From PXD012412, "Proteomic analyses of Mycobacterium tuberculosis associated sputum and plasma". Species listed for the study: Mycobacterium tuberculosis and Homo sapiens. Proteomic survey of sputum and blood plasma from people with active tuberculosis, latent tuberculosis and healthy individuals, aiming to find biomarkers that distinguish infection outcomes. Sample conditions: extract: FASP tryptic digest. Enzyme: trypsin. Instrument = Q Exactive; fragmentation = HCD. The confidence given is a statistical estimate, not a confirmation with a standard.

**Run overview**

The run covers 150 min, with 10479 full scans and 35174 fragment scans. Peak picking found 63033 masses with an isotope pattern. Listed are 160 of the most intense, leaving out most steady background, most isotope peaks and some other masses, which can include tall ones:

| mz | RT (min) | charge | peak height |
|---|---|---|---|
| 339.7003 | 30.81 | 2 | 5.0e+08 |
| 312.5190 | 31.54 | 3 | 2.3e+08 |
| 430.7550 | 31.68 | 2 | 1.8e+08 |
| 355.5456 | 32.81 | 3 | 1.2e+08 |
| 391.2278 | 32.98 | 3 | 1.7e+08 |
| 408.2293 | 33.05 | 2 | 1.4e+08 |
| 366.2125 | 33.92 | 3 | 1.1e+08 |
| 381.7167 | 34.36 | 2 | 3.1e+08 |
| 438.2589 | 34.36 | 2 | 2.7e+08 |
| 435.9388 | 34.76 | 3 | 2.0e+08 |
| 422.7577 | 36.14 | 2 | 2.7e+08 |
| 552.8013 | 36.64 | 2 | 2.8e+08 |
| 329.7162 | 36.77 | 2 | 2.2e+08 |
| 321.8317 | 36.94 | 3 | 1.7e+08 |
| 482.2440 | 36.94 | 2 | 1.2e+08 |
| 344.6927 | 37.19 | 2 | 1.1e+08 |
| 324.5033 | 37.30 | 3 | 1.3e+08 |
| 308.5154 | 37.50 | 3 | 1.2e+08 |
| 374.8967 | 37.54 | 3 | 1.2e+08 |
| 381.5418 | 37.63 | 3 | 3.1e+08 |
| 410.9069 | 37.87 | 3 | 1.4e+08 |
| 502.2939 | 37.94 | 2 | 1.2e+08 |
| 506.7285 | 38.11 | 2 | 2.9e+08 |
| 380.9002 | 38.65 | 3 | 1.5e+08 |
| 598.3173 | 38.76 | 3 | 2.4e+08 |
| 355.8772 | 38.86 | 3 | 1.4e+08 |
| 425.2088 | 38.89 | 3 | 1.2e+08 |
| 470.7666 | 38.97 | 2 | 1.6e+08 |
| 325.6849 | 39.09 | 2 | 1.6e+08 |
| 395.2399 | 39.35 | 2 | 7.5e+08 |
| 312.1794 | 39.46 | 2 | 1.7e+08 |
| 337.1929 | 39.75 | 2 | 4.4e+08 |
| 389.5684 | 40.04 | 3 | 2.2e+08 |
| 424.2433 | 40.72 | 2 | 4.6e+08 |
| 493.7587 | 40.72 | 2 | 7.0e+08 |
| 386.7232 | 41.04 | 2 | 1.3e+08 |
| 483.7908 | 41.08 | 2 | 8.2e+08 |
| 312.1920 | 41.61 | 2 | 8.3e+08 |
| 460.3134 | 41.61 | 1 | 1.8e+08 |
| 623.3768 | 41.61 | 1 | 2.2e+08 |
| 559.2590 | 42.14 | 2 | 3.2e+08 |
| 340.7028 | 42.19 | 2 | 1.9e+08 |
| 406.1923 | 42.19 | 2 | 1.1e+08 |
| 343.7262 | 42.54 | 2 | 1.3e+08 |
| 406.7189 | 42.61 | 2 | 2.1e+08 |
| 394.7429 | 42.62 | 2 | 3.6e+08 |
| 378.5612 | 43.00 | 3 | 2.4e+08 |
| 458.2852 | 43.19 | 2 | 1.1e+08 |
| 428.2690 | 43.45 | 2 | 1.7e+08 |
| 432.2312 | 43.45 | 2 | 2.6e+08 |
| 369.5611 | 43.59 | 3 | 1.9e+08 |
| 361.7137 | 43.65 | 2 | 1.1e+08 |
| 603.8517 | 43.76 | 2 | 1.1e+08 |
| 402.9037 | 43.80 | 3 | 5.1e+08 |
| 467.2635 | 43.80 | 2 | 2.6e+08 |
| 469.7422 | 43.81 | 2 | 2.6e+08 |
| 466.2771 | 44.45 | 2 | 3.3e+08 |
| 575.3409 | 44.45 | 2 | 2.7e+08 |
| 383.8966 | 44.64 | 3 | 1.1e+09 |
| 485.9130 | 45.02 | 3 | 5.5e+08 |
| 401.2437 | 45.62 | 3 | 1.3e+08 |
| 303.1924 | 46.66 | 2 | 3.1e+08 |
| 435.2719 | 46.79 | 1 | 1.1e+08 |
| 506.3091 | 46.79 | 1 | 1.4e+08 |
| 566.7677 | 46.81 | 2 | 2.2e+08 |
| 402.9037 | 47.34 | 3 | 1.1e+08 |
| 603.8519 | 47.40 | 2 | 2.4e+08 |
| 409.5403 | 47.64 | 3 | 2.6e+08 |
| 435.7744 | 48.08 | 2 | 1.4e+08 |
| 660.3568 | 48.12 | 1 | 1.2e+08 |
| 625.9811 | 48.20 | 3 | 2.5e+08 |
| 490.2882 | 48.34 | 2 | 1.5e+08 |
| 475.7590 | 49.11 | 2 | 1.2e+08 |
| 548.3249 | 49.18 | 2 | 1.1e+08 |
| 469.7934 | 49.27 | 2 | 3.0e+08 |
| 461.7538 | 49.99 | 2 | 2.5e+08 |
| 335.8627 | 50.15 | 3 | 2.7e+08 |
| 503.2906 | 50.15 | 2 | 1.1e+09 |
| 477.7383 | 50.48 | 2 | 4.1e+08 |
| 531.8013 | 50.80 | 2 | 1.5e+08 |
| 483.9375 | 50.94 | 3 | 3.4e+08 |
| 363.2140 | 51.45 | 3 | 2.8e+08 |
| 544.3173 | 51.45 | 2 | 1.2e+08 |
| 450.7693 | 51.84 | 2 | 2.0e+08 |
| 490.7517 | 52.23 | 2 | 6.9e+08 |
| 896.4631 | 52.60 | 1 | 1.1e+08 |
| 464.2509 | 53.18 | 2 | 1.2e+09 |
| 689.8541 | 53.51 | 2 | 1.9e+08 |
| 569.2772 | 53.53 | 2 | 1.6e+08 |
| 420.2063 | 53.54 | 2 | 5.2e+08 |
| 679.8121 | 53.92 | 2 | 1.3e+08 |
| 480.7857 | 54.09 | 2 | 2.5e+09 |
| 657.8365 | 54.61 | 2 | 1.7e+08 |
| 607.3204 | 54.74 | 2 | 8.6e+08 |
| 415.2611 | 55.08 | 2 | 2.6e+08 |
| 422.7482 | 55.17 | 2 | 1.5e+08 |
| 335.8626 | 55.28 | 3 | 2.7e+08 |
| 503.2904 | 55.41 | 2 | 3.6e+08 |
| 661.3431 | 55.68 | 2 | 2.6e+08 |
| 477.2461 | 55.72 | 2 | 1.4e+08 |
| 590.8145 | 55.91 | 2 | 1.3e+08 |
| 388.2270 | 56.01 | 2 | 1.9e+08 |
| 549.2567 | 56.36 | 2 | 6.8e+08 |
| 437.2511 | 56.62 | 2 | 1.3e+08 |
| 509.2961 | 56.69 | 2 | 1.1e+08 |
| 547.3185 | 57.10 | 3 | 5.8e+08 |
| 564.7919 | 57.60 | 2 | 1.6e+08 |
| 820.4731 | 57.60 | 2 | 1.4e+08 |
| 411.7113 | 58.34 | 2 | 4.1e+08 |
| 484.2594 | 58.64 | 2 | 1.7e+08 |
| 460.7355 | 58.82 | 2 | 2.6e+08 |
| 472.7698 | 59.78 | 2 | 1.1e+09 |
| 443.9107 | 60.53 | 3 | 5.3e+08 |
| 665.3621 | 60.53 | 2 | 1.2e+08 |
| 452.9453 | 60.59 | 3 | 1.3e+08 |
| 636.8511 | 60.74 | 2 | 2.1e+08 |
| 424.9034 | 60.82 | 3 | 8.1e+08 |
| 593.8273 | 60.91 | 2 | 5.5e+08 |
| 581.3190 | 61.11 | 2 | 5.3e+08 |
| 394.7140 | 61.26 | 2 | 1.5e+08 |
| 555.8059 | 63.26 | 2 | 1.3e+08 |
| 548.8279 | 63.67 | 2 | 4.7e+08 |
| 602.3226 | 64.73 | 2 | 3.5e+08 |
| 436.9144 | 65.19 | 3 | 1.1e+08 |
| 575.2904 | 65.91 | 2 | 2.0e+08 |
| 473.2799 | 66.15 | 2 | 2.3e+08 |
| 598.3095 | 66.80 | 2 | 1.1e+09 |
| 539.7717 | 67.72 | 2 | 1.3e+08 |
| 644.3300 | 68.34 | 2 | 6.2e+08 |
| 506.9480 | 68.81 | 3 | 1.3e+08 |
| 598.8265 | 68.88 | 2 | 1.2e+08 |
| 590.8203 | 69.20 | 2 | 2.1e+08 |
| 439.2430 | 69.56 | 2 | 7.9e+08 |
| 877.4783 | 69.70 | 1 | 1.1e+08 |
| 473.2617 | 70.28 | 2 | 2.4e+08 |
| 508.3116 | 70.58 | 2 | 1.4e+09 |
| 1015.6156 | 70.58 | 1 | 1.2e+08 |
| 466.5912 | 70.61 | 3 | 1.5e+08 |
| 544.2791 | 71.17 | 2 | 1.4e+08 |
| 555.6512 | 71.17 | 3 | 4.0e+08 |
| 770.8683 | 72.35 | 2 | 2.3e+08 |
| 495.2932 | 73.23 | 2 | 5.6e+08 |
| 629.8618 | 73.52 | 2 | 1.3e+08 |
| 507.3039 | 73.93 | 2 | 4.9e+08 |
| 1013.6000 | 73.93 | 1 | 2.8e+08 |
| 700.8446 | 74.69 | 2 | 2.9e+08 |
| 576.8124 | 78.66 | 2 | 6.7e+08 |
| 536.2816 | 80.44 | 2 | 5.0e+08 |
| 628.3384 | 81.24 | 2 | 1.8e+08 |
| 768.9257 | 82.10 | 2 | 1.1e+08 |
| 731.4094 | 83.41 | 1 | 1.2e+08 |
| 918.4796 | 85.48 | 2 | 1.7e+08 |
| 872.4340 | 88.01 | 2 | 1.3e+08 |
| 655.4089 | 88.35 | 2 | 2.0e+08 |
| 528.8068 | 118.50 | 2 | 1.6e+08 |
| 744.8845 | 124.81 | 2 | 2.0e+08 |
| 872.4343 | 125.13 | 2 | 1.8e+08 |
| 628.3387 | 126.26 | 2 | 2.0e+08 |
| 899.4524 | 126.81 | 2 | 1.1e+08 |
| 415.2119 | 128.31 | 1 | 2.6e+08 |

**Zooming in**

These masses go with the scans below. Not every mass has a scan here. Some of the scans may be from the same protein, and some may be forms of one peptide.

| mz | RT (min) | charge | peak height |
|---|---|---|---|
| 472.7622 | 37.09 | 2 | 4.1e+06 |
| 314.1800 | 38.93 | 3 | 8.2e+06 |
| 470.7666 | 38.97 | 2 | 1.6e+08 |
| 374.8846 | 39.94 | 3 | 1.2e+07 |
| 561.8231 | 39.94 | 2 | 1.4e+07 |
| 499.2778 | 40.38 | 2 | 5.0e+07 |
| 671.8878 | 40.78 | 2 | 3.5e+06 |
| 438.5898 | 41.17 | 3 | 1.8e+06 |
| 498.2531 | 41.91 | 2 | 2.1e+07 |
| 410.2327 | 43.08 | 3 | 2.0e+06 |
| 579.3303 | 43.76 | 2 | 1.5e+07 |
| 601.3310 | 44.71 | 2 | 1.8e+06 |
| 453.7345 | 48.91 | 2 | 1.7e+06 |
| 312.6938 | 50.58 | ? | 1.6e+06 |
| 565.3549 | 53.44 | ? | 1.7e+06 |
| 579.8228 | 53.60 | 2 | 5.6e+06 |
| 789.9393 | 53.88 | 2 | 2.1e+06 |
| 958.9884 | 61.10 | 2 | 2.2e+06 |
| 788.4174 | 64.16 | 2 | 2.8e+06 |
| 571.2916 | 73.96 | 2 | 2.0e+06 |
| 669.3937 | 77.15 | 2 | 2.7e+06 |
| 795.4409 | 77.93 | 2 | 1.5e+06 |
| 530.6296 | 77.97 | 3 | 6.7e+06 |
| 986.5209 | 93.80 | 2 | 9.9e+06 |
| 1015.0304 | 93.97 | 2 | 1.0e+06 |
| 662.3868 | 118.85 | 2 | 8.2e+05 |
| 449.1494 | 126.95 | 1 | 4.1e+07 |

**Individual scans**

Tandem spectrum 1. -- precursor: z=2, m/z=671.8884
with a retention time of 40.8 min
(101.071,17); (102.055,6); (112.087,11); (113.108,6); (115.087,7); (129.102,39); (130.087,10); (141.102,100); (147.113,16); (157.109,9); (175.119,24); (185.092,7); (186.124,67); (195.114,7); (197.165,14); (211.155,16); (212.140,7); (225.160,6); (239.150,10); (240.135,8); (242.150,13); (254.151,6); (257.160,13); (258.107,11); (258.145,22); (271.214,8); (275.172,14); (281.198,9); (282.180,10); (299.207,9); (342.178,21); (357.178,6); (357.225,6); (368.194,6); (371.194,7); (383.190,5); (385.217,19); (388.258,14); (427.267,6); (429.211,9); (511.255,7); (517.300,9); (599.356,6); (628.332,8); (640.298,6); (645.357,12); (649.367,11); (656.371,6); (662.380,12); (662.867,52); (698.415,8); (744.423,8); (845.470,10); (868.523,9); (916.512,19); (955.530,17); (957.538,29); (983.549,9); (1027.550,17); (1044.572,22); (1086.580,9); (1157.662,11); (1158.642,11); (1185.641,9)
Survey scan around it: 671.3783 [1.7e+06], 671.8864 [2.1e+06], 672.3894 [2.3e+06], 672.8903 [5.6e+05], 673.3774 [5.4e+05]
Best candidate: (cam)-KLQATVQELQK
Estimated confidence: fair, 75%
Alternatives: K(cam)LQATVQELQK [speculative, 10%]
Too few site-determining ions to place the modification firmly.
Ion assignments (first sequence): {"101.071": "Q immonium", "102.055": "E immonium", "129.102": "y1-H2O", "130.087": "y1-NH3", "147.113": "y1", "186.124": "b1", "257.160": "y2-H2O", "258.145": "y2-NH3", "271.214": "a2", "275.172": "y2", "281.198": "b2-H2O", "282.180": "b2-NH3", "299.207": "b2", "357.178": "VQE internal", "371.194": "QEL internal", "388.258": "y3", "427.267": "b3", "517.300": "y4", "599.356": "b5", "628.332": "y5-NH3", "645.357": "y5", "698.415": "b6", "744.423": "y6", "845.470": "y7", "916.512": "y8", "955.530": "b8", "1027.550": "y9-NH3", "1044.572": "y9", "1157.662": "y10"}

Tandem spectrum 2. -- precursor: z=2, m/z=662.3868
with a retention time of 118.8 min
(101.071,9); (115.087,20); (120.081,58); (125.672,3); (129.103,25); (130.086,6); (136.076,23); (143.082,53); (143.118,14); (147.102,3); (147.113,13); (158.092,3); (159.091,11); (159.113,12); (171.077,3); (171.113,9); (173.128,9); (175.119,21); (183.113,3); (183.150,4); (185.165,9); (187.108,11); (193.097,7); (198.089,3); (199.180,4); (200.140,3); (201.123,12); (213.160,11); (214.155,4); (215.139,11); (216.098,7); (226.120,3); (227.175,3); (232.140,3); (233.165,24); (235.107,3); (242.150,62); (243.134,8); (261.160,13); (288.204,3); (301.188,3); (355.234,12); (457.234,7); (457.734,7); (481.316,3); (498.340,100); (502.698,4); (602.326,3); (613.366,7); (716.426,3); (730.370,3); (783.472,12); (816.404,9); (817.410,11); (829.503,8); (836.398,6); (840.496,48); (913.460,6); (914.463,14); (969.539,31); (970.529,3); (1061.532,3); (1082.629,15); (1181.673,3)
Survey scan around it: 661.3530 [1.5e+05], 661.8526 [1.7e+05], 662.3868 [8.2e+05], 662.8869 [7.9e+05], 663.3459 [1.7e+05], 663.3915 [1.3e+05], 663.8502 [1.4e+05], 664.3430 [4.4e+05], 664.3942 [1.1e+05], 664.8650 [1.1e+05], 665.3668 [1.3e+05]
Best candidate: (carb)-VVLEGGIDPILR
Estimated confidence: good, 90%
Ion assignments: {"115.087": "a1", "143.082": "b1", "143.118": "GI-CO internal", "158.092": "y1-NH3", "171.113": "GI internal", "175.119": "y1", "185.165": "VL-CO internal", "199.180": "IL-CO internal", "213.160": "VL internal", "214.155": "a2", "215.139": "LE-CO internal", "227.175": "IL internal", "242.150": "b2", "243.134": "LE internal", "288.204": "y2", "355.234": "b3", "481.316": "y4-NH3", "498.340": "y4", "613.366": "y5", "783.472": "y7", "840.496": "y8", "969.539": "y9", "1082.629": "y10"}

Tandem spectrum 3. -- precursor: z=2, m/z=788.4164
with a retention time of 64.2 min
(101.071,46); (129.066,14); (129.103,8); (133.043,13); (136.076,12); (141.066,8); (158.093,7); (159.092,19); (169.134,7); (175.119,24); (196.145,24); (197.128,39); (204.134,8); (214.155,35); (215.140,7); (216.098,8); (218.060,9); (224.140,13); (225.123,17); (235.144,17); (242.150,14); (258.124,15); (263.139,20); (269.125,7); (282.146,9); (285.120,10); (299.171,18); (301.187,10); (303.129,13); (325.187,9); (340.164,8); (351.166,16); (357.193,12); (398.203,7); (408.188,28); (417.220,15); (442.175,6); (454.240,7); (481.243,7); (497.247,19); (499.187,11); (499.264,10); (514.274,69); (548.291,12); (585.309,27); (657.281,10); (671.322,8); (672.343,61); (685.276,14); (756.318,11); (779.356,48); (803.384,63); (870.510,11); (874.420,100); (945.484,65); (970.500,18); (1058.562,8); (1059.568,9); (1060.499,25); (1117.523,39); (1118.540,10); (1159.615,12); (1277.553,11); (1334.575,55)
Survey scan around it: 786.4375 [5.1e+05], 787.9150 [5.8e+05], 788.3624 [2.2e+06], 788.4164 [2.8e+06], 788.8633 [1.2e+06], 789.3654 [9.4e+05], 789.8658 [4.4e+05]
Best candidate: no peptide assigned

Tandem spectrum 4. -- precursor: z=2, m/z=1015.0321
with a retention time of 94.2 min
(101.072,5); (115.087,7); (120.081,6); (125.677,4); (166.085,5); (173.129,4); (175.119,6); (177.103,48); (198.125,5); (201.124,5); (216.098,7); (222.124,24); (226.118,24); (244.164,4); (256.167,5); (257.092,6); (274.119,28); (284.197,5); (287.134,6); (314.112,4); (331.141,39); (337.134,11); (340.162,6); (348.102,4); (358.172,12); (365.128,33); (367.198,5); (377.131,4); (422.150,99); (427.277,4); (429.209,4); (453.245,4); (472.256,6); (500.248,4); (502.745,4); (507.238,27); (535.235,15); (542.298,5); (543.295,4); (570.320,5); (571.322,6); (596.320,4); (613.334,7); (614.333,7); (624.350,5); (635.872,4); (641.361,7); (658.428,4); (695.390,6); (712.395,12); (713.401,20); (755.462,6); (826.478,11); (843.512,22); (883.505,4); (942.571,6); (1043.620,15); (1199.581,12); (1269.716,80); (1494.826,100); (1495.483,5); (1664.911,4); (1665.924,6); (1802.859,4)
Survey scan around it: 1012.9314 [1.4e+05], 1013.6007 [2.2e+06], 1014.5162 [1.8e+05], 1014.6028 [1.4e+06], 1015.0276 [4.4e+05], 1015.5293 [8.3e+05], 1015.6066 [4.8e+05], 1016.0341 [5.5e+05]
Best candidate: (cam)-FC(cam)GLPQPETVGQLGTVLR
Estimated confidence: fair, 75%
Ion assignments: {"101.072": "Q immonium", "120.081": "F immonium", "173.129": "TV-CO internal", "175.119": "y1", "177.103": "a1", "198.125": "PQ-CO internal", "201.124": "TV internal", "226.118": "PQ internal", "331.141": "C(cam)GL internal", "337.134": "a2", "365.128": "b2", "422.150": "b3", "507.238": "a4", "535.235": "b4", "658.428": "y6", "826.478": "y8-NH3", "843.512": "y8", "942.571": "y9", "1043.620": "y10", "1269.716": "y12", "1494.826": "y14"}

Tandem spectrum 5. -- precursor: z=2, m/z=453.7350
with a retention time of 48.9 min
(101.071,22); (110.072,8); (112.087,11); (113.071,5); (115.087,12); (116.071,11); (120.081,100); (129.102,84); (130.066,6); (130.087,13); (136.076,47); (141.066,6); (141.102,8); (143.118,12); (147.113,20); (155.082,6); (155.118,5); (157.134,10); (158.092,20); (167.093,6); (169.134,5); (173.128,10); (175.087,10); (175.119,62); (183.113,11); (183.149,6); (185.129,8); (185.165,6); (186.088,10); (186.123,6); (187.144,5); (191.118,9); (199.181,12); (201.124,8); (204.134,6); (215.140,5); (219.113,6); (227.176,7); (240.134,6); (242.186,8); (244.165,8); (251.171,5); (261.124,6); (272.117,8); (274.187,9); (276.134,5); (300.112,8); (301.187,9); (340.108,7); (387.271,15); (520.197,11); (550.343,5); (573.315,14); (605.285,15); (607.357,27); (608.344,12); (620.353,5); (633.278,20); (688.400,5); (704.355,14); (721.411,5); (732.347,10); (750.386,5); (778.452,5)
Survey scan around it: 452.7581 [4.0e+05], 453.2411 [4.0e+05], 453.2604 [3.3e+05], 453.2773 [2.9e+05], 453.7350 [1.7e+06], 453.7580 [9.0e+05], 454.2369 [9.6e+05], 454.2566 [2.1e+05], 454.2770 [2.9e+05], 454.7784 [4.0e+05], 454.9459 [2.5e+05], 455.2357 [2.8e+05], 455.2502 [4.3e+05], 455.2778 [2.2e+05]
Best candidate: C(pyrocam)RGYLVR
Estimated confidence: fair, 75%
Ion assignments: {"112.087": "R-NH3 immonium", "136.076": "Y immonium", "158.092": "y1-NH3", "175.119": "y1", "272.117": "a2", "274.187": "y2", "300.112": "b2", "340.108": "b3-NH3", "387.271": "y3", "520.197": "b4", "605.285": "a5", "607.357": "y5", "633.278": "b5", "704.355": "a6", "732.347": "b6"}

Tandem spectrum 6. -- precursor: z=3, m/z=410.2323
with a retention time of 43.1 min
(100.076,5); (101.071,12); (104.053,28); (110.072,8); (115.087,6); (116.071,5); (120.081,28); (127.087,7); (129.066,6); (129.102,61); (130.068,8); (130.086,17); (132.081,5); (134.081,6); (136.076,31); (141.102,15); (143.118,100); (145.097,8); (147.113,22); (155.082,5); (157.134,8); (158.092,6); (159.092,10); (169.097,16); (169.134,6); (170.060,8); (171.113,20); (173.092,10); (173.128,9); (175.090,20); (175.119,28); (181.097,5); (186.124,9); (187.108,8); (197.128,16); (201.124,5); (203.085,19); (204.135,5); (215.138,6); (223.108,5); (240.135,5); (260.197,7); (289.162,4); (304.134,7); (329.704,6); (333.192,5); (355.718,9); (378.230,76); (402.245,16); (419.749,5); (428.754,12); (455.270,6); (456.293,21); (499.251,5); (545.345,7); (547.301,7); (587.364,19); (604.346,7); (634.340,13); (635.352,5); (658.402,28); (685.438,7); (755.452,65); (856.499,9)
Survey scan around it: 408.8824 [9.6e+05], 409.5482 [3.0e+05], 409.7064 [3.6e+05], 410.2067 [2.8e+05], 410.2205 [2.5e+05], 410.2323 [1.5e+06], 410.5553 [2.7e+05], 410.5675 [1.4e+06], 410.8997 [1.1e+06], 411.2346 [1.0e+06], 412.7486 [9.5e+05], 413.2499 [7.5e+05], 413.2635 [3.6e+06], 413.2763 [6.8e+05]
Best candidate: GLMATPAK(cam)LNR
Estimated confidence: good, 90%
Ion assignments: {"104.053": "M immonium", "141.102": "PA-CO internal", "143.118": "a2", "145.097": "AT-CO internal", "155.082": "AT-H2O internal", "158.092": "y1-NH3", "169.097": "PA internal", "171.113": "b2", "173.092": "AT internal", "175.090": "MA-CO internal", "175.119": "y1", "203.085": "MA internal", "289.162": "y2", "304.134": "MAT internal", "329.704": "y5++", "378.230": "y6++", "402.245": "y3", "419.749": "y7-H2O++", "428.754": "y7++", "455.270": "y8-H2O++", "587.364": "y4", "658.402": "y5", "755.452": "y6", "856.499": "y7"}

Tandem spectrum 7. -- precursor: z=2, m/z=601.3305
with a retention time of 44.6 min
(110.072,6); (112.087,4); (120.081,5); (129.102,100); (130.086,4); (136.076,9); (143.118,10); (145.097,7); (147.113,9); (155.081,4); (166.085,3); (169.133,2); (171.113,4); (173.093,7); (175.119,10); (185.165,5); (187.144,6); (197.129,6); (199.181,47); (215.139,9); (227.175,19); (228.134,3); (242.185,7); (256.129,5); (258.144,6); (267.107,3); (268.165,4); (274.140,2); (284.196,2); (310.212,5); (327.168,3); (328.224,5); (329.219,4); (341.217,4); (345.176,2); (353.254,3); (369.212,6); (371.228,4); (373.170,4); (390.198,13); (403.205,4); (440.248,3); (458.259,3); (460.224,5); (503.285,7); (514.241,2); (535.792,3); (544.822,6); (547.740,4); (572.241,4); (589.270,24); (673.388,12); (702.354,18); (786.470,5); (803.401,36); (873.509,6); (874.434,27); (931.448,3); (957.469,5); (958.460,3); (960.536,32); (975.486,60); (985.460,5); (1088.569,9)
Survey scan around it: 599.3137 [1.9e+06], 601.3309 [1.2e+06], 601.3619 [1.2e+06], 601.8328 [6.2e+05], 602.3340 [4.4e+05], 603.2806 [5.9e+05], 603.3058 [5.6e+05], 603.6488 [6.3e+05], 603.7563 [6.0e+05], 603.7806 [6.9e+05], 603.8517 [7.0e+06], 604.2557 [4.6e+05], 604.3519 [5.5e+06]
Best candidate: ILTATIE(cam)NNR
Estimated confidence: fair, 75%
Ion assignments: {"112.087": "R-NH3 immonium", "145.097": "TA-CO internal", "155.081": "TA-H2O internal", "173.093": "TA internal", "175.119": "y1", "187.144": "LT-CO internal", "197.129": "LT-H2O internal", "199.181": "a2", "215.139": "LT internal", "227.175": "b2", "256.129": "TAT-H2O internal", "274.140": "TAT internal", "310.212": "b3-H2O", "328.224": "b3", "403.205": "y3", "572.241": "y4-NH3", "589.270": "y4", "702.354": "y5", "803.401": "y6", "874.434": "y7", "957.469": "y8-H2O", "958.460": "y8-NH3", "975.486": "y8", "1088.569": "y9"}

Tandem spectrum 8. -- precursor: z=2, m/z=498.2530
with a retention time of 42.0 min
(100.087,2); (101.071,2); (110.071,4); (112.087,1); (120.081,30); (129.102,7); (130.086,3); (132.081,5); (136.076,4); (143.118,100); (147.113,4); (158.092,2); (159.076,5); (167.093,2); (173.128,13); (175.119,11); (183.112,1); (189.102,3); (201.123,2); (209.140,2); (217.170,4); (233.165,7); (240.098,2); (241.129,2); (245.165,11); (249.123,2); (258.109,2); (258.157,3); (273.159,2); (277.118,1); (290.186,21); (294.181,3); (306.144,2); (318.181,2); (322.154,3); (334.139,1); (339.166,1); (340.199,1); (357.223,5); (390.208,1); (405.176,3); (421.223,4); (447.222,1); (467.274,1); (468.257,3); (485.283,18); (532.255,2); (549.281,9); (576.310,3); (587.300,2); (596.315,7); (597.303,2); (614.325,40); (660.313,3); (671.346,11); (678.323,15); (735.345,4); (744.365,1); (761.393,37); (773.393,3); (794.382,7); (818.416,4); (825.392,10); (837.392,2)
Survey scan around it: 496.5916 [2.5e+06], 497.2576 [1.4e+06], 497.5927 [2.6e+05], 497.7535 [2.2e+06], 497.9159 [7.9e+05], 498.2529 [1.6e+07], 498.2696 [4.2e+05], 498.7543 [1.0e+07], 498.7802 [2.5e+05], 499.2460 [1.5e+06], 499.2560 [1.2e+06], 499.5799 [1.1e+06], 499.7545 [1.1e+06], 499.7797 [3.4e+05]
Best candidate: unidentified

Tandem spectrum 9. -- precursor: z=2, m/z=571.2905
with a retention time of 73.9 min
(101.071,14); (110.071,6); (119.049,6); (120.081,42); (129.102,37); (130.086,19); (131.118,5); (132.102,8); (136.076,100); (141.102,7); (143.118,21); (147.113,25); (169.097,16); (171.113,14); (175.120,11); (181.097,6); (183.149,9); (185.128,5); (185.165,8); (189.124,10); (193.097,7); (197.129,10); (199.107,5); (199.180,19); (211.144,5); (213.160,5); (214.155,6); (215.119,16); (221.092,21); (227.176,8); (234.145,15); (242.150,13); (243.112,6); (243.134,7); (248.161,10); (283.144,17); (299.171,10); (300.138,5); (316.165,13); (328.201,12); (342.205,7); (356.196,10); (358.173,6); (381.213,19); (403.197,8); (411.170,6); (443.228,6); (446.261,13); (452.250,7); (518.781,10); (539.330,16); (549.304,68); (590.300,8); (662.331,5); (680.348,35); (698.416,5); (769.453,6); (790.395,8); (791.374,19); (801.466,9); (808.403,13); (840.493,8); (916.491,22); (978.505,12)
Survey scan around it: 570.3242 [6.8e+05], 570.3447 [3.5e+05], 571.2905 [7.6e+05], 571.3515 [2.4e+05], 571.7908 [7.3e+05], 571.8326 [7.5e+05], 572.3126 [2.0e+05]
Best candidate: YGIQMPAFSK
Estimated confidence: firm, 99%
Ion assignments: {"101.071": "Q immonium", "120.081": "F immonium", "129.102": "y1-H2O", "130.086": "y1-NH3", "136.076": "Y immonium", "141.102": "PA-CO internal", "143.118": "GI-CO internal", "147.113": "y1", "169.097": "PA internal", "171.113": "GI internal", "193.097": "a2", "214.155": "IQ-CO internal", "221.092": "b2", "234.145": "y2", "242.150": "IQ internal", "299.171": "GIQ internal", "300.138": "MPA internal", "316.165": "b3-H2O", "381.213": "y3", "403.197": "PAFS internal", "452.250": "y4", "549.304": "y5", "662.331": "y6-H2O", "680.348": "y6", "790.395": "y7-H2O", "791.374": "y7-NH3", "808.403": "y7", "978.505": "y9"}

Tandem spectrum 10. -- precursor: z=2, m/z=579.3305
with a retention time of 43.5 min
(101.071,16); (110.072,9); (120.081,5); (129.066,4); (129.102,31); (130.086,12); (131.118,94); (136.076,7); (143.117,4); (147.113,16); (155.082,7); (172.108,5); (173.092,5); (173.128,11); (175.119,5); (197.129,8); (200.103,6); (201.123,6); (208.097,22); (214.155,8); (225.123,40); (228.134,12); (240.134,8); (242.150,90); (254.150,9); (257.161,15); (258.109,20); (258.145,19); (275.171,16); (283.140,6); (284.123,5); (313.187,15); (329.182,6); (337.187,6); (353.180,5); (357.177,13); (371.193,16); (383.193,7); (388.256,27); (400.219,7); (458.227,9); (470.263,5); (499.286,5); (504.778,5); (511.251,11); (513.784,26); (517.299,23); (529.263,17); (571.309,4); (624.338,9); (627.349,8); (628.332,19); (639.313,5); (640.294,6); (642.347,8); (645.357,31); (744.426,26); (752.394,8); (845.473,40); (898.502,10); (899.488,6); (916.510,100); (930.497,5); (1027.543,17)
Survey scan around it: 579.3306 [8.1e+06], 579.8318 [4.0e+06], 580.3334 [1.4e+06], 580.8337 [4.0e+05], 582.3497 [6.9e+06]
Best candidate: LQATVQELQK
Estimated confidence: firm, 99%
Ion assignments: {"101.071": "Q immonium", "129.102": "y1-H2O", "130.086": "y1-NH3", "147.113": "y1", "155.082": "AT-H2O internal", "172.108": "QA-CO internal", "173.092": "AT internal", "173.128": "TV-CO internal", "200.103": "QA internal", "201.123": "TV internal", "214.155": "a2", "225.123": "b2-NH3", "228.134": "VQ internal", "242.150": "b2", "257.161": "y2-H2O", "258.109": "QE internal", "258.145": "y2-NH3", "275.171": "y2", "313.187": "b3", "329.182": "TVQ internal", "353.180": "QEL-H2O internal", "357.177": "VQE internal", "371.193": "QEL internal", "388.256": "y3", "400.219": "QATV internal", "458.227": "TVQE internal", "470.263": "VQEL internal", "499.286": "y4-H2O", "513.784": "y9-H2O++", "517.299": "y4", "624.338": "b6-NH3", "627.349": "y5-H2O", "628.332": "y5-NH3", "645.357": "y5", "744.426": "y6", "752.394": "b7-H2O", "845.473": "y7", "898.502": "y8-H2O", "899.488": "y8-NH3", "916.510": "y8", "1027.543": "y9-NH3"}

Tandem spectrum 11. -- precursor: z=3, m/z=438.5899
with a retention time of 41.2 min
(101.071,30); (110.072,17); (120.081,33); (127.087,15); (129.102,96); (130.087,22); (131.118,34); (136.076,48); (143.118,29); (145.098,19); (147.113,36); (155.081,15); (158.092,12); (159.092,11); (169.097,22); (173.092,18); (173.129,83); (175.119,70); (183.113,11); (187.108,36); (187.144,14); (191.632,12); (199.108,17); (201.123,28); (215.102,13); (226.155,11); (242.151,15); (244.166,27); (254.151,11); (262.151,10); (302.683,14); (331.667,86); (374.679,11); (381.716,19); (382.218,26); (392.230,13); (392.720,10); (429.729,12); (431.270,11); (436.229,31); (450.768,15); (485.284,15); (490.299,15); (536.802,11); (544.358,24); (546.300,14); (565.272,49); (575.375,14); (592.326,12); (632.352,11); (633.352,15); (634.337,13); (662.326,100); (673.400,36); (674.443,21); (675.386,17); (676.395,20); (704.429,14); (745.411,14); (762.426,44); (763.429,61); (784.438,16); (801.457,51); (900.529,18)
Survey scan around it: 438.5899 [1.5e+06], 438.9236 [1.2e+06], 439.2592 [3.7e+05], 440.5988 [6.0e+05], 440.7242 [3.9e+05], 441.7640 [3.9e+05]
Compared with scan 10, the neutral mass is about 156.10 Da heavier. Recurring here: that scan's b2. Shifted by that mass: that scan's y2 to 431.270 (y3 here), y3 to 544.358 (y4 here), y4 to 673.400 (y5 here), y5 to 801.457 (y6 here), y6 to 900.529 (y7 here).
Best candidate: LQATVQELQKR
Estimated confidence: firm, 99%
Ion assignments: {"101.071": "Q immonium", "158.092": "y1-NH3", "175.119": "y1", "242.151": "b2", "392.230": "y6-H2O++", "392.720": "y6-NH3++", "431.270": "y3", "450.768": "y7++", "544.358": "y4", "592.326": "y10-NH3++", "673.400": "y5", "784.438": "y6-NH3", "801.457": "y6", "900.529": "y7"}

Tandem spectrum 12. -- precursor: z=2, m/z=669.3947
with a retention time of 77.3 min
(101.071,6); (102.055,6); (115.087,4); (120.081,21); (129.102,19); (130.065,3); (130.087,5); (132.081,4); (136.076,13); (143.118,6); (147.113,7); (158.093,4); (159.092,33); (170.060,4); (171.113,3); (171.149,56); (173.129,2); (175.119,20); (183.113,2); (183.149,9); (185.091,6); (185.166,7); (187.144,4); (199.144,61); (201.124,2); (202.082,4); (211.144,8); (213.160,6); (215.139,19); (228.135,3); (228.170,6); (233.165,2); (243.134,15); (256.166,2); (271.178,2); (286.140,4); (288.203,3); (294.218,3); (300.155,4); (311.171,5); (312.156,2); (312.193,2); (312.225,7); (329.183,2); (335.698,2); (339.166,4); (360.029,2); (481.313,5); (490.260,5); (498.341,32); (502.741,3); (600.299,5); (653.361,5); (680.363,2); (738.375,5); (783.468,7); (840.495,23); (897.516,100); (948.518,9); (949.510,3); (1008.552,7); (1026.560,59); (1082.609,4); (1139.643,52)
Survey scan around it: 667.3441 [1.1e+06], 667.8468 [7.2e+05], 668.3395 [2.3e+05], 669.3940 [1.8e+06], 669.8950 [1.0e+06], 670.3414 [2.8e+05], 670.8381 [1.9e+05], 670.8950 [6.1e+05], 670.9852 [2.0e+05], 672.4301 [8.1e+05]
Against scan 2, this peptide measures about 14.02 Da heavier. The peaks in common include that scan's y1, y2 and y4.
Best candidate: VVLEGGID(cam)PILR
Estimated confidence: fair, 75%
Ion assignments: {"102.055": "E immonium", "143.118": "GI-CO internal", "158.093": "y1-NH3", "171.113": "GI internal", "171.149": "a2", "175.119": "y1", "183.149": "PI-CO internal", "185.166": "VL-CO internal", "199.144": "b2", "211.144": "PI internal", "213.160": "VL internal", "215.139": "LE-CO internal", "228.135": "GGI internal", "243.134": "LE internal", "271.178": "y2-NH3", "286.140": "ID(cam) internal", "288.203": "y2", "294.218": "b3-H2O", "300.155": "LEG internal", "312.225": "b3", "481.313": "y4-NH3", "498.341": "y4", "653.361": "y5-NH3", "783.468": "y6", "840.495": "y7", "897.516": "y8", "1008.552": "y9-H2O", "1026.560": "y9", "1139.643": "y10"}

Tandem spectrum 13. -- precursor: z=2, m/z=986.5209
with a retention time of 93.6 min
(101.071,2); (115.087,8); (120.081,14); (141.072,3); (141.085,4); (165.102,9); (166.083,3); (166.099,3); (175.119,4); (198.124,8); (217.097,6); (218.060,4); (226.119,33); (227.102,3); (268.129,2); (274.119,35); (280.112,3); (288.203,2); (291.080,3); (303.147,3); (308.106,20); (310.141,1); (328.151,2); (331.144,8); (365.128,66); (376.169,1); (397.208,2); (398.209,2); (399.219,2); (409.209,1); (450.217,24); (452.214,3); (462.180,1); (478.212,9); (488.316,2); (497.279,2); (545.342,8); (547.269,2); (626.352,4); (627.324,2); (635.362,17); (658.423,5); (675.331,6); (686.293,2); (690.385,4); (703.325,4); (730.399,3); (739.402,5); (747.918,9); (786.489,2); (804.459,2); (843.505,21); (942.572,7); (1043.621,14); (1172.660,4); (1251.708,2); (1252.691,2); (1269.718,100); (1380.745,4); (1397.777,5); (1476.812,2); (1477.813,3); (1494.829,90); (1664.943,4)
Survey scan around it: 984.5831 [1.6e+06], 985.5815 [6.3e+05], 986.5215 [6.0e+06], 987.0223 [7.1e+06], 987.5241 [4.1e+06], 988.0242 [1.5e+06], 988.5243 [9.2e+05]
Best candidate: FC(cam)GLPQPETVGQLGTVLR
Estimated confidence: firm, 99%
Ion assignments: {"101.071": "Q immonium", "120.081": "F immonium", "175.119": "y1", "198.124": "PQ-CO internal", "218.060": "C(cam)G internal", "226.119": "PQ internal", "227.102": "PE internal", "280.112": "a2", "288.203": "y2", "308.106": "b2", "310.141": "PET-H2O internal", "328.151": "PET internal", "331.144": "C(cam)GL internal", "365.128": "b3", "450.217": "a4", "452.214": "PQPE internal", "478.212": "b4", "488.316": "y4", "545.342": "y5", "626.352": "y12-H2O++", "635.362": "y12++", "658.423": "y6", "675.331": "a6", "686.293": "b6-NH3", "690.385": "y13-H2O++", "703.325": "b6", "739.402": "y14-NH3++", "747.918": "y14++", "786.489": "y7", "804.459": "y15++", "843.505": "y8", "942.572": "y9", "1043.621": "y10", "1172.660": "y11", "1251.708": "y12-H2O", "1252.691": "y12-NH3", "1269.718": "y12", "1380.745": "y13-NH3", "1397.777": "y13", "1476.812": "y14-H2O", "1477.813": "y14-NH3", "1494.829": "y14", "1664.943": "y16"}

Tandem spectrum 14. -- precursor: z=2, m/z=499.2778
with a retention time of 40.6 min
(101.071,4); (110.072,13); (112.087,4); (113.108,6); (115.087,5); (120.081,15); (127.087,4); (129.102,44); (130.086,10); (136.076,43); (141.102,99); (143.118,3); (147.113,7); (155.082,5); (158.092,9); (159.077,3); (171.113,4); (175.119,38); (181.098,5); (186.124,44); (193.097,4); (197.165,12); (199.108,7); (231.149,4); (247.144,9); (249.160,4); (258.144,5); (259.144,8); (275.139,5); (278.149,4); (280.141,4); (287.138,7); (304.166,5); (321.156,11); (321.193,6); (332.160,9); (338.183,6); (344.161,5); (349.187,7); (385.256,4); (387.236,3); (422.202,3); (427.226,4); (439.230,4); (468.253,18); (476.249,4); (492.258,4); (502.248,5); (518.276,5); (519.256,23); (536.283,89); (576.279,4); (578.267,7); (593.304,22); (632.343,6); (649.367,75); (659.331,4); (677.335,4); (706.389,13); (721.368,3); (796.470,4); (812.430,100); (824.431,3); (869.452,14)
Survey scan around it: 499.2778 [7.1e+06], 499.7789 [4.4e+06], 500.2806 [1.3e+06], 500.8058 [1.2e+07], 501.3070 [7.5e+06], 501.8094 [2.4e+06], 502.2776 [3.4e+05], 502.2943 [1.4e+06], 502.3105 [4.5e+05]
Best candidate: (cam)-KYLPTYR
Estimated confidence: good, 85%
Alternatives: K(cam)YLPTYR [speculative, 5%]
Too few site-determining ions to place the modification firmly.
Ion assignments (first sequence): {"112.087": "R-NH3 immonium", "136.076": "Y immonium", "158.092": "y1-NH3", "171.113": "PT-CO internal", "175.119": "y1", "181.098": "PT-H2O internal", "186.124": "b1", "199.108": "PT internal", "321.156": "y2-NH3", "321.193": "a2", "332.160": "b2-NH3", "338.183": "y2", "349.187": "b2", "422.202": "y3-NH3", "439.230": "y3", "518.276": "y4-H2O", "519.256": "y4-NH3", "536.283": "y4", "632.343": "y5-NH3", "649.367": "y5", "812.430": "y6"}

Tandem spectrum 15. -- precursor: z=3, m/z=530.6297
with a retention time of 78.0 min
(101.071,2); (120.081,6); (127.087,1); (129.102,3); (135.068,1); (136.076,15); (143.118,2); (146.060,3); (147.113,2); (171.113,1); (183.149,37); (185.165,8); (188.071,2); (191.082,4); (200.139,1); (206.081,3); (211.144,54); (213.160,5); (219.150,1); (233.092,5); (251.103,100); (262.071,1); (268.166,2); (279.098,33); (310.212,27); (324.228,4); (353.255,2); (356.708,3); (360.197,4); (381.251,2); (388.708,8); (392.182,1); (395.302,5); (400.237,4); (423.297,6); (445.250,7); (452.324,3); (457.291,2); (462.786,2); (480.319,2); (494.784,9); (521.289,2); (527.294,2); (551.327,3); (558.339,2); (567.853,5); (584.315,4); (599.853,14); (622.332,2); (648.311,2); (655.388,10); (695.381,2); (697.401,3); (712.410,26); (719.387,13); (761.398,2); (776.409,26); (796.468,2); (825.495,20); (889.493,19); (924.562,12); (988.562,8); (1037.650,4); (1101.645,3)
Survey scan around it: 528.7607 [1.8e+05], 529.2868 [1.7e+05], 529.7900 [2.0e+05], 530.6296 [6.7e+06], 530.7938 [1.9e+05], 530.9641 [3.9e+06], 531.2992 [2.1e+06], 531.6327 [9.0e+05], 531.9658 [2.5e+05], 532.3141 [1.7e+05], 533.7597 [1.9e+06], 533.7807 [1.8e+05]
Best candidate: DYLPLVLGPTAM(ox)RK
Estimated confidence: firm, 99%
Ion assignments: {"129.102": "y1-H2O", "136.076": "Y immonium", "143.118": "LG-CO internal", "147.113": "y1", "171.113": "LG internal", "183.149": "LP-CO internal", "185.165": "LV-CO internal", "211.144": "LP internal", "213.160": "LV internal", "251.103": "a2", "268.166": "LGP internal", "279.098": "b2", "310.212": "PLV internal", "324.228": "LPL internal", "356.708": "y7-CH4SO++", "360.197": "y6++", "388.708": "y7++", "392.182": "b3", "400.237": "y11+++", "423.297": "LPLV internal", "445.250": "y8++", "457.291": "y4-CH4SO", "462.786": "y9-CH4SO++", "480.319": "PLVLG internal", "494.784": "y9++", "521.289": "y4", "551.327": "y10++", "558.339": "y5-CH4SO", "567.853": "y11-CH4SO++", "599.853": "y11++", "622.332": "y5", "655.388": "y6-CH4SO", "712.410": "y7-CH4SO", "719.387": "y6", "776.409": "y7", "796.468": "b7-H2O", "825.495": "y8-CH4SO", "889.493": "y8", "924.562": "y9-CH4SO", "988.562": "y9", "1037.650": "y10-CH4SO", "1101.645": "y10"}

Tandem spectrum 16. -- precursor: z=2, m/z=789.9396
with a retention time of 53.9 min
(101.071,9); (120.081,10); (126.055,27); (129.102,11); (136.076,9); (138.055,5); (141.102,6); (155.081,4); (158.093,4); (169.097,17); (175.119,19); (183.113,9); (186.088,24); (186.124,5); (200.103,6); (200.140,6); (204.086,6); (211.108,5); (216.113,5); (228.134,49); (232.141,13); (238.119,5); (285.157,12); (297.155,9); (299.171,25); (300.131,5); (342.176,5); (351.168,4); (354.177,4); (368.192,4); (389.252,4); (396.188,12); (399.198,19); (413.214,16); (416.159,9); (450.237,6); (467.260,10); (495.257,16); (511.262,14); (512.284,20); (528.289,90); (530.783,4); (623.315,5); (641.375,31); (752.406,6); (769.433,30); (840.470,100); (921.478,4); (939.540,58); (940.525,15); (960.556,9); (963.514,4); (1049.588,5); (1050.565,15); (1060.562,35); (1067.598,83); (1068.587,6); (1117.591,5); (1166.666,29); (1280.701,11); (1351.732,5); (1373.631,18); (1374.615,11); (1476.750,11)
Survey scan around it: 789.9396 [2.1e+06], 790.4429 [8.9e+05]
Best candidate: INANVQVAQLPAQGR
Estimated confidence: firm, 99%
Ion assignments: {"101.071": "Q immonium", "141.102": "PA-CO internal", "158.093": "y1-NH3", "169.097": "PA internal", "175.119": "y1", "186.088": "NA internal", "200.103": "AQ internal", "200.140": "a2", "211.108": "b2-NH3", "228.134": "b2", "232.141": "y2", "285.157": "ANV internal", "297.155": "PAQ internal", "299.171": "b3", "300.131": "NAN internal", "342.176": "NVQ internal", "354.177": "PAQG internal", "396.188": "b4-NH3", "399.198": "NANV internal", "413.214": "b4", "495.257": "b5-NH3", "511.262": "y5-NH3", "512.284": "b5", "528.289": "y5", "623.315": "b6-NH3", "641.375": "y6", "752.406": "y7-NH3", "769.433": "y7", "840.470": "y8", "921.478": "b9-NH3", "939.540": "y9", "1050.565": "y10-NH3", "1067.598": "y10", "1166.666": "y11", "1280.701": "y12"}

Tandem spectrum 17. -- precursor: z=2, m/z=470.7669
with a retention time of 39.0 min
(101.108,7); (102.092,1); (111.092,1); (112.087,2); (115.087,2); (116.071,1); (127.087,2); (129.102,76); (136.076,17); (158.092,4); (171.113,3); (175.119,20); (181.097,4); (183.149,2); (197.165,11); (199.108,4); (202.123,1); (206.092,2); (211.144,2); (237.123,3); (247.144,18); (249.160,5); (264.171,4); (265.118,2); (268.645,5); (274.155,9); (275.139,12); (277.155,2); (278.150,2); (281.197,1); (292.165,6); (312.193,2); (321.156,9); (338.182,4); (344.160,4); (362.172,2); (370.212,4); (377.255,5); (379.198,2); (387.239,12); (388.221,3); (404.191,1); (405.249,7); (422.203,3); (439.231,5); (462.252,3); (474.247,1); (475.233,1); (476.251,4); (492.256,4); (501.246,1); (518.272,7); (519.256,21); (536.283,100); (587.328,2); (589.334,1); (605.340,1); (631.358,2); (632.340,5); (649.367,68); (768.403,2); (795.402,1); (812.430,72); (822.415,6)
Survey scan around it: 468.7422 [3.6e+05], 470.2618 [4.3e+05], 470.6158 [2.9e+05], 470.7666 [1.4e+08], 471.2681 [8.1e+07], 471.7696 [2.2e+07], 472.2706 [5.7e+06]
Relative to scan 14, the neutral mass is about 57.02 Da lighter. Shared peaks include that scan's y1, y2, y3, y4, y5 and y6. Moved by the same mass: scan 14's b2 to 292.165.
Best candidate: KYLPTYR
Estimated confidence: firm, 99%
Ion assignments: {"101.108": "a1", "112.087": "R-NH3 immonium", "136.076": "Y immonium", "158.092": "y1-NH3", "171.113": "PT-CO internal", "175.119": "y1", "181.097": "PT-H2O internal", "183.149": "LP-CO internal", "199.108": "PT internal", "211.144": "LP internal", "237.123": "TY-CO internal", "249.160": "YL-CO internal", "264.171": "a2", "265.118": "TY internal", "268.645": "y4++", "274.155": "b2-H2O", "275.139": "b2-NH3", "277.155": "YL internal", "292.165": "b2", "312.193": "LPT internal", "321.156": "y2-NH3", "338.182": "y2", "344.160": "PTY-H2O internal", "362.172": "PTY internal", "377.255": "a3", "387.239": "b3-H2O", "388.221": "b3-NH3", "405.249": "b3", "422.203": "y3-NH3", "439.231": "y3", "462.252": "precursor-NH3++", "518.272": "y4-H2O", "519.256": "y4-NH3", "536.283": "y4", "631.358": "y5-H2O", "632.340": "y5-NH3", "649.367": "y5", "795.402": "y6-NH3", "812.430": "y6"}

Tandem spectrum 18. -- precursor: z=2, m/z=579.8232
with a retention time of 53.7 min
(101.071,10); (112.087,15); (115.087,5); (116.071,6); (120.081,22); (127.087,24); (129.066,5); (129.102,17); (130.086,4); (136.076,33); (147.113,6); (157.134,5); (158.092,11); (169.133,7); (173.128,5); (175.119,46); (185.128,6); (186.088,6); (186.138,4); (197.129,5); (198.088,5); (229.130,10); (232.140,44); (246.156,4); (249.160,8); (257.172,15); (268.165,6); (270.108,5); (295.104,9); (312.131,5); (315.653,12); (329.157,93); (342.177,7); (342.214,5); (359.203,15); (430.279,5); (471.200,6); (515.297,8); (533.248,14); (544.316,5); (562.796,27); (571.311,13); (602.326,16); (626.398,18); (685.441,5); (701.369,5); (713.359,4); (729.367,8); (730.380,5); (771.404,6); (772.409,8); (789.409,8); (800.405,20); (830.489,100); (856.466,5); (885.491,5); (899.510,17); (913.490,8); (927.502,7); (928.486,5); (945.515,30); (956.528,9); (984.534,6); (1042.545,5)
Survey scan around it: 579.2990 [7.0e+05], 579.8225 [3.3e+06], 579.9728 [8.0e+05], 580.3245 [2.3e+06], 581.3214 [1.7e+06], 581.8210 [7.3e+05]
Best candidate: (cam)-QGMKVQALAR
Estimated confidence: speculative, 30%
Alternatives: QGMK(cam)VQALAR [speculative, 25%]; RDNFPGLALR [speculative, 10%]; QGM(cam)KVQALAR [speculative, 5%]
Ion assignments (first sequence): {"101.071": "Q immonium", "112.087": "R-NH3 immonium", "158.092": "a1", "175.119": "y1", "186.088": "b1", "229.130": "y2-NH3", "246.156": "y2", "342.214": "y3-NH3", "430.279": "y4", "571.311": "precursor-NH3++", "729.367": "b6", "772.409": "a7", "800.405": "b7", "899.510": "y8-NH3", "913.490": "b8", "956.528": "y9-NH3", "984.534": "b9"}

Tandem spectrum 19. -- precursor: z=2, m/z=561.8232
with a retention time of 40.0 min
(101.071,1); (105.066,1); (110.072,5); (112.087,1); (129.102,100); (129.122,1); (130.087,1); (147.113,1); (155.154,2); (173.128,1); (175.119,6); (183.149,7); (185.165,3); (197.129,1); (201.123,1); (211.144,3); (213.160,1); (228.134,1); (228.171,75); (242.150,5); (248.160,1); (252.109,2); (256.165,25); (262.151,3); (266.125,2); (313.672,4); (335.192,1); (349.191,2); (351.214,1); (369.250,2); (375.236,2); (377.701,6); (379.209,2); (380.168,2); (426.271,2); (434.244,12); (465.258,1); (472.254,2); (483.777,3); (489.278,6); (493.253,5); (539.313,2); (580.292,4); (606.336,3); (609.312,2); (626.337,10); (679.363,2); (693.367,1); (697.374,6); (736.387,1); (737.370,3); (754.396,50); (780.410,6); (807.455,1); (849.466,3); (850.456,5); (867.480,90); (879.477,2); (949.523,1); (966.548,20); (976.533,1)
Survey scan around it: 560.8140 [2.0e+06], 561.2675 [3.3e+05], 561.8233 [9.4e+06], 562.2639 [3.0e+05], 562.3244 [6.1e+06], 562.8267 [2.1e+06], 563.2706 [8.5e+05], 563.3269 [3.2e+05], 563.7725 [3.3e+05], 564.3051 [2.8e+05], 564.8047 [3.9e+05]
Best candidate: (cam)-VVLGAHNLSR
Estimated confidence: good, 85%
Ion assignments: {"110.072": "H immonium", "112.087": "R-NH3 immonium", "129.102": "a1", "173.128": "LS-CO internal", "175.119": "y1", "185.165": "VL-CO internal", "201.123": "LS internal", "213.160": "VL internal", "228.134": "NL internal", "228.171": "a2", "242.150": "LGA internal", "252.109": "HN internal", "256.165": "b2", "262.151": "y2", "266.125": "GAH internal", "313.672": "y5++", "349.191": "y6++", "369.250": "b3", "375.236": "y3", "377.701": "y7++", "379.209": "LGAH internal", "380.168": "GAHN internal", "426.271": "b4", "434.244": "y8++", "472.254": "y4-NH3", "483.777": "y9++", "489.278": "y4", "609.312": "y5-NH3", "626.337": "y5", "679.363": "y6-H2O", "697.374": "y6", "736.387": "y7-H2O", "737.370": "y7-NH3", "754.396": "y7", "849.466": "y8-H2O", "850.456": "y8-NH3", "867.480": "y8", "949.523": "y9-NH3", "966.548": "y9"}

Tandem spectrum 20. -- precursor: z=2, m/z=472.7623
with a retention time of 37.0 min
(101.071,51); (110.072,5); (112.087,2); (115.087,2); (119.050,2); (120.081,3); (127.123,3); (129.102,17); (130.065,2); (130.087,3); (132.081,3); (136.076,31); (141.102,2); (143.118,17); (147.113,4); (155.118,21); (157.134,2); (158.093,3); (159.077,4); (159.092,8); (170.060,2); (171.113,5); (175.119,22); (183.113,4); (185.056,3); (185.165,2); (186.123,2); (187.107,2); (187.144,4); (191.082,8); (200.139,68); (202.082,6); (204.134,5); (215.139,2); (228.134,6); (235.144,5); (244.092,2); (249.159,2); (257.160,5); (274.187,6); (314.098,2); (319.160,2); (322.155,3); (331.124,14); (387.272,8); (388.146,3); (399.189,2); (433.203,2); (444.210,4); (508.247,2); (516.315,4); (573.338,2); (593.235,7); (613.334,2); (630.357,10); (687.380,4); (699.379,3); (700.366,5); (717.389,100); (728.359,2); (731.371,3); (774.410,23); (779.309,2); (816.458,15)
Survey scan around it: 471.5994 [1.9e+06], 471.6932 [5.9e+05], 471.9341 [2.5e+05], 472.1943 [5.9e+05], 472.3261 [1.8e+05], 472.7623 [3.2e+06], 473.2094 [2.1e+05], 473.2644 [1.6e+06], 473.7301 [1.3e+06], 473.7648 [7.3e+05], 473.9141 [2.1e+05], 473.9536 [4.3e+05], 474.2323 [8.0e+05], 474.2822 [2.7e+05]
Best candidate: (cam)-AVSNEIVR
Estimated confidence: good, 85%
Ion assignments: {"101.071": "a1", "112.087": "R-NH3 immonium", "158.093": "y1-NH3", "175.119": "y1", "187.107": "VS internal", "200.139": "a2", "202.082": "SN internal", "228.134": "b2", "244.092": "NE internal", "257.160": "y2-NH3", "274.187": "y2", "331.124": "SNE internal", "387.272": "y3", "444.210": "SNEI internal", "516.315": "y4", "613.334": "y5-NH3", "630.357": "y5", "699.379": "y6-H2O", "700.366": "y6-NH3", "717.389": "y6", "816.458": "y7"}

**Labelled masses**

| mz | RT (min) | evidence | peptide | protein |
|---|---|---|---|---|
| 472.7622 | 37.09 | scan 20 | (cam)-AVSNEIVR | MPO |
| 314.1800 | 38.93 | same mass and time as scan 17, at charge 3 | KYLPTYR | MPO |
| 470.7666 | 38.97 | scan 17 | KYLPTYR | MPO |
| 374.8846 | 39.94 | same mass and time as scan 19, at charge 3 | (cam)-VVLGAHNLSR | ELANE |
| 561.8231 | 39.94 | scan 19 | (cam)-VVLGAHNLSR | ELANE |
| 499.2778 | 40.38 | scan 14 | (cam)-KYLPTYR (site uncertain) | MPO |
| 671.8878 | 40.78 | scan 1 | (cam)-KLQATVQELQK (site uncertain) | CORO1A |
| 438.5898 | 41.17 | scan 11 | LQATVQELQKR | CORO1A |
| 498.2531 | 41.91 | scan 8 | no label | - |
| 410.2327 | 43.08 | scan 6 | GLMATPAK(cam)LNR | MPO (or a close relative) |
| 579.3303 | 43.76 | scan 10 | LQATVQELQK | CORO1A |
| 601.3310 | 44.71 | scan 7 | ILTATIE(cam)NNR (uncertain) | KRT13 (or a close relative), a contaminant, if the peptide is right |
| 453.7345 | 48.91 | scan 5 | C(pyrocam)RGYLVR (uncertain) | IQGAP1 (or a close relative), if the peptide is right |
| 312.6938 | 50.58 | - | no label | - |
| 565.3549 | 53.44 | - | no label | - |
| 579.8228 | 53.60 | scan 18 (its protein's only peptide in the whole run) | (cam)-QGMKVQALAR (only a guess) | SNX29, if the peptide is right (rests on one peptide) |
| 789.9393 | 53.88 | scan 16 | INANVQVAQLPAQGR | ELANE |
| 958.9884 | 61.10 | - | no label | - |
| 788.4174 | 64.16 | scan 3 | no label | - |
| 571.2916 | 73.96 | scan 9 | YGIQMPAFSK | IQGAP1 |
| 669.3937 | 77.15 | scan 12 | VVLEGGID(cam)PILR (uncertain) | MPO, if the peptide is right |
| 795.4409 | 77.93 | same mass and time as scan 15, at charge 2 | DYLPLVLGPTAM(ox)RK | MPO |
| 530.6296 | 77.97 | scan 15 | DYLPLVLGPTAM(ox)RK | MPO |
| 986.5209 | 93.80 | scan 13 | FC(cam)GLPQPETVGQLGTVLR | MPO |
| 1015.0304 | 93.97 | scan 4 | (cam)-FC(cam)GLPQPETVGQLGTVLR (uncertain) | MPO, if the peptide is right |
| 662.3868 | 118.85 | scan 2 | (carb)-VVLEGGIDPILR | MPO |
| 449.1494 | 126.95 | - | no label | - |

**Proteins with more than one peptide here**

- Scans 1, 10 and 11: 3 peptides of Coronin-1A (CORO1A, P31146). These scans cover residues 439-450 of its 461 residues.
- Scans 2, 6, 13, 14, 15, 17 and 20: 6 peptides of Myeloperoxidase (MPO, P05164). These scans cover residues 229-236, 461-480, 537-559 and 605-622 of its 745 residues. 1 of the peptides could also come from a close relative. Scans 4 and 12 may belong here too.
- Scans 16 and 19: 2 peptides of Neutrophil elastase (ELANE, P08246). These scans cover residues 82-91 and 129-143 of its 267 residues.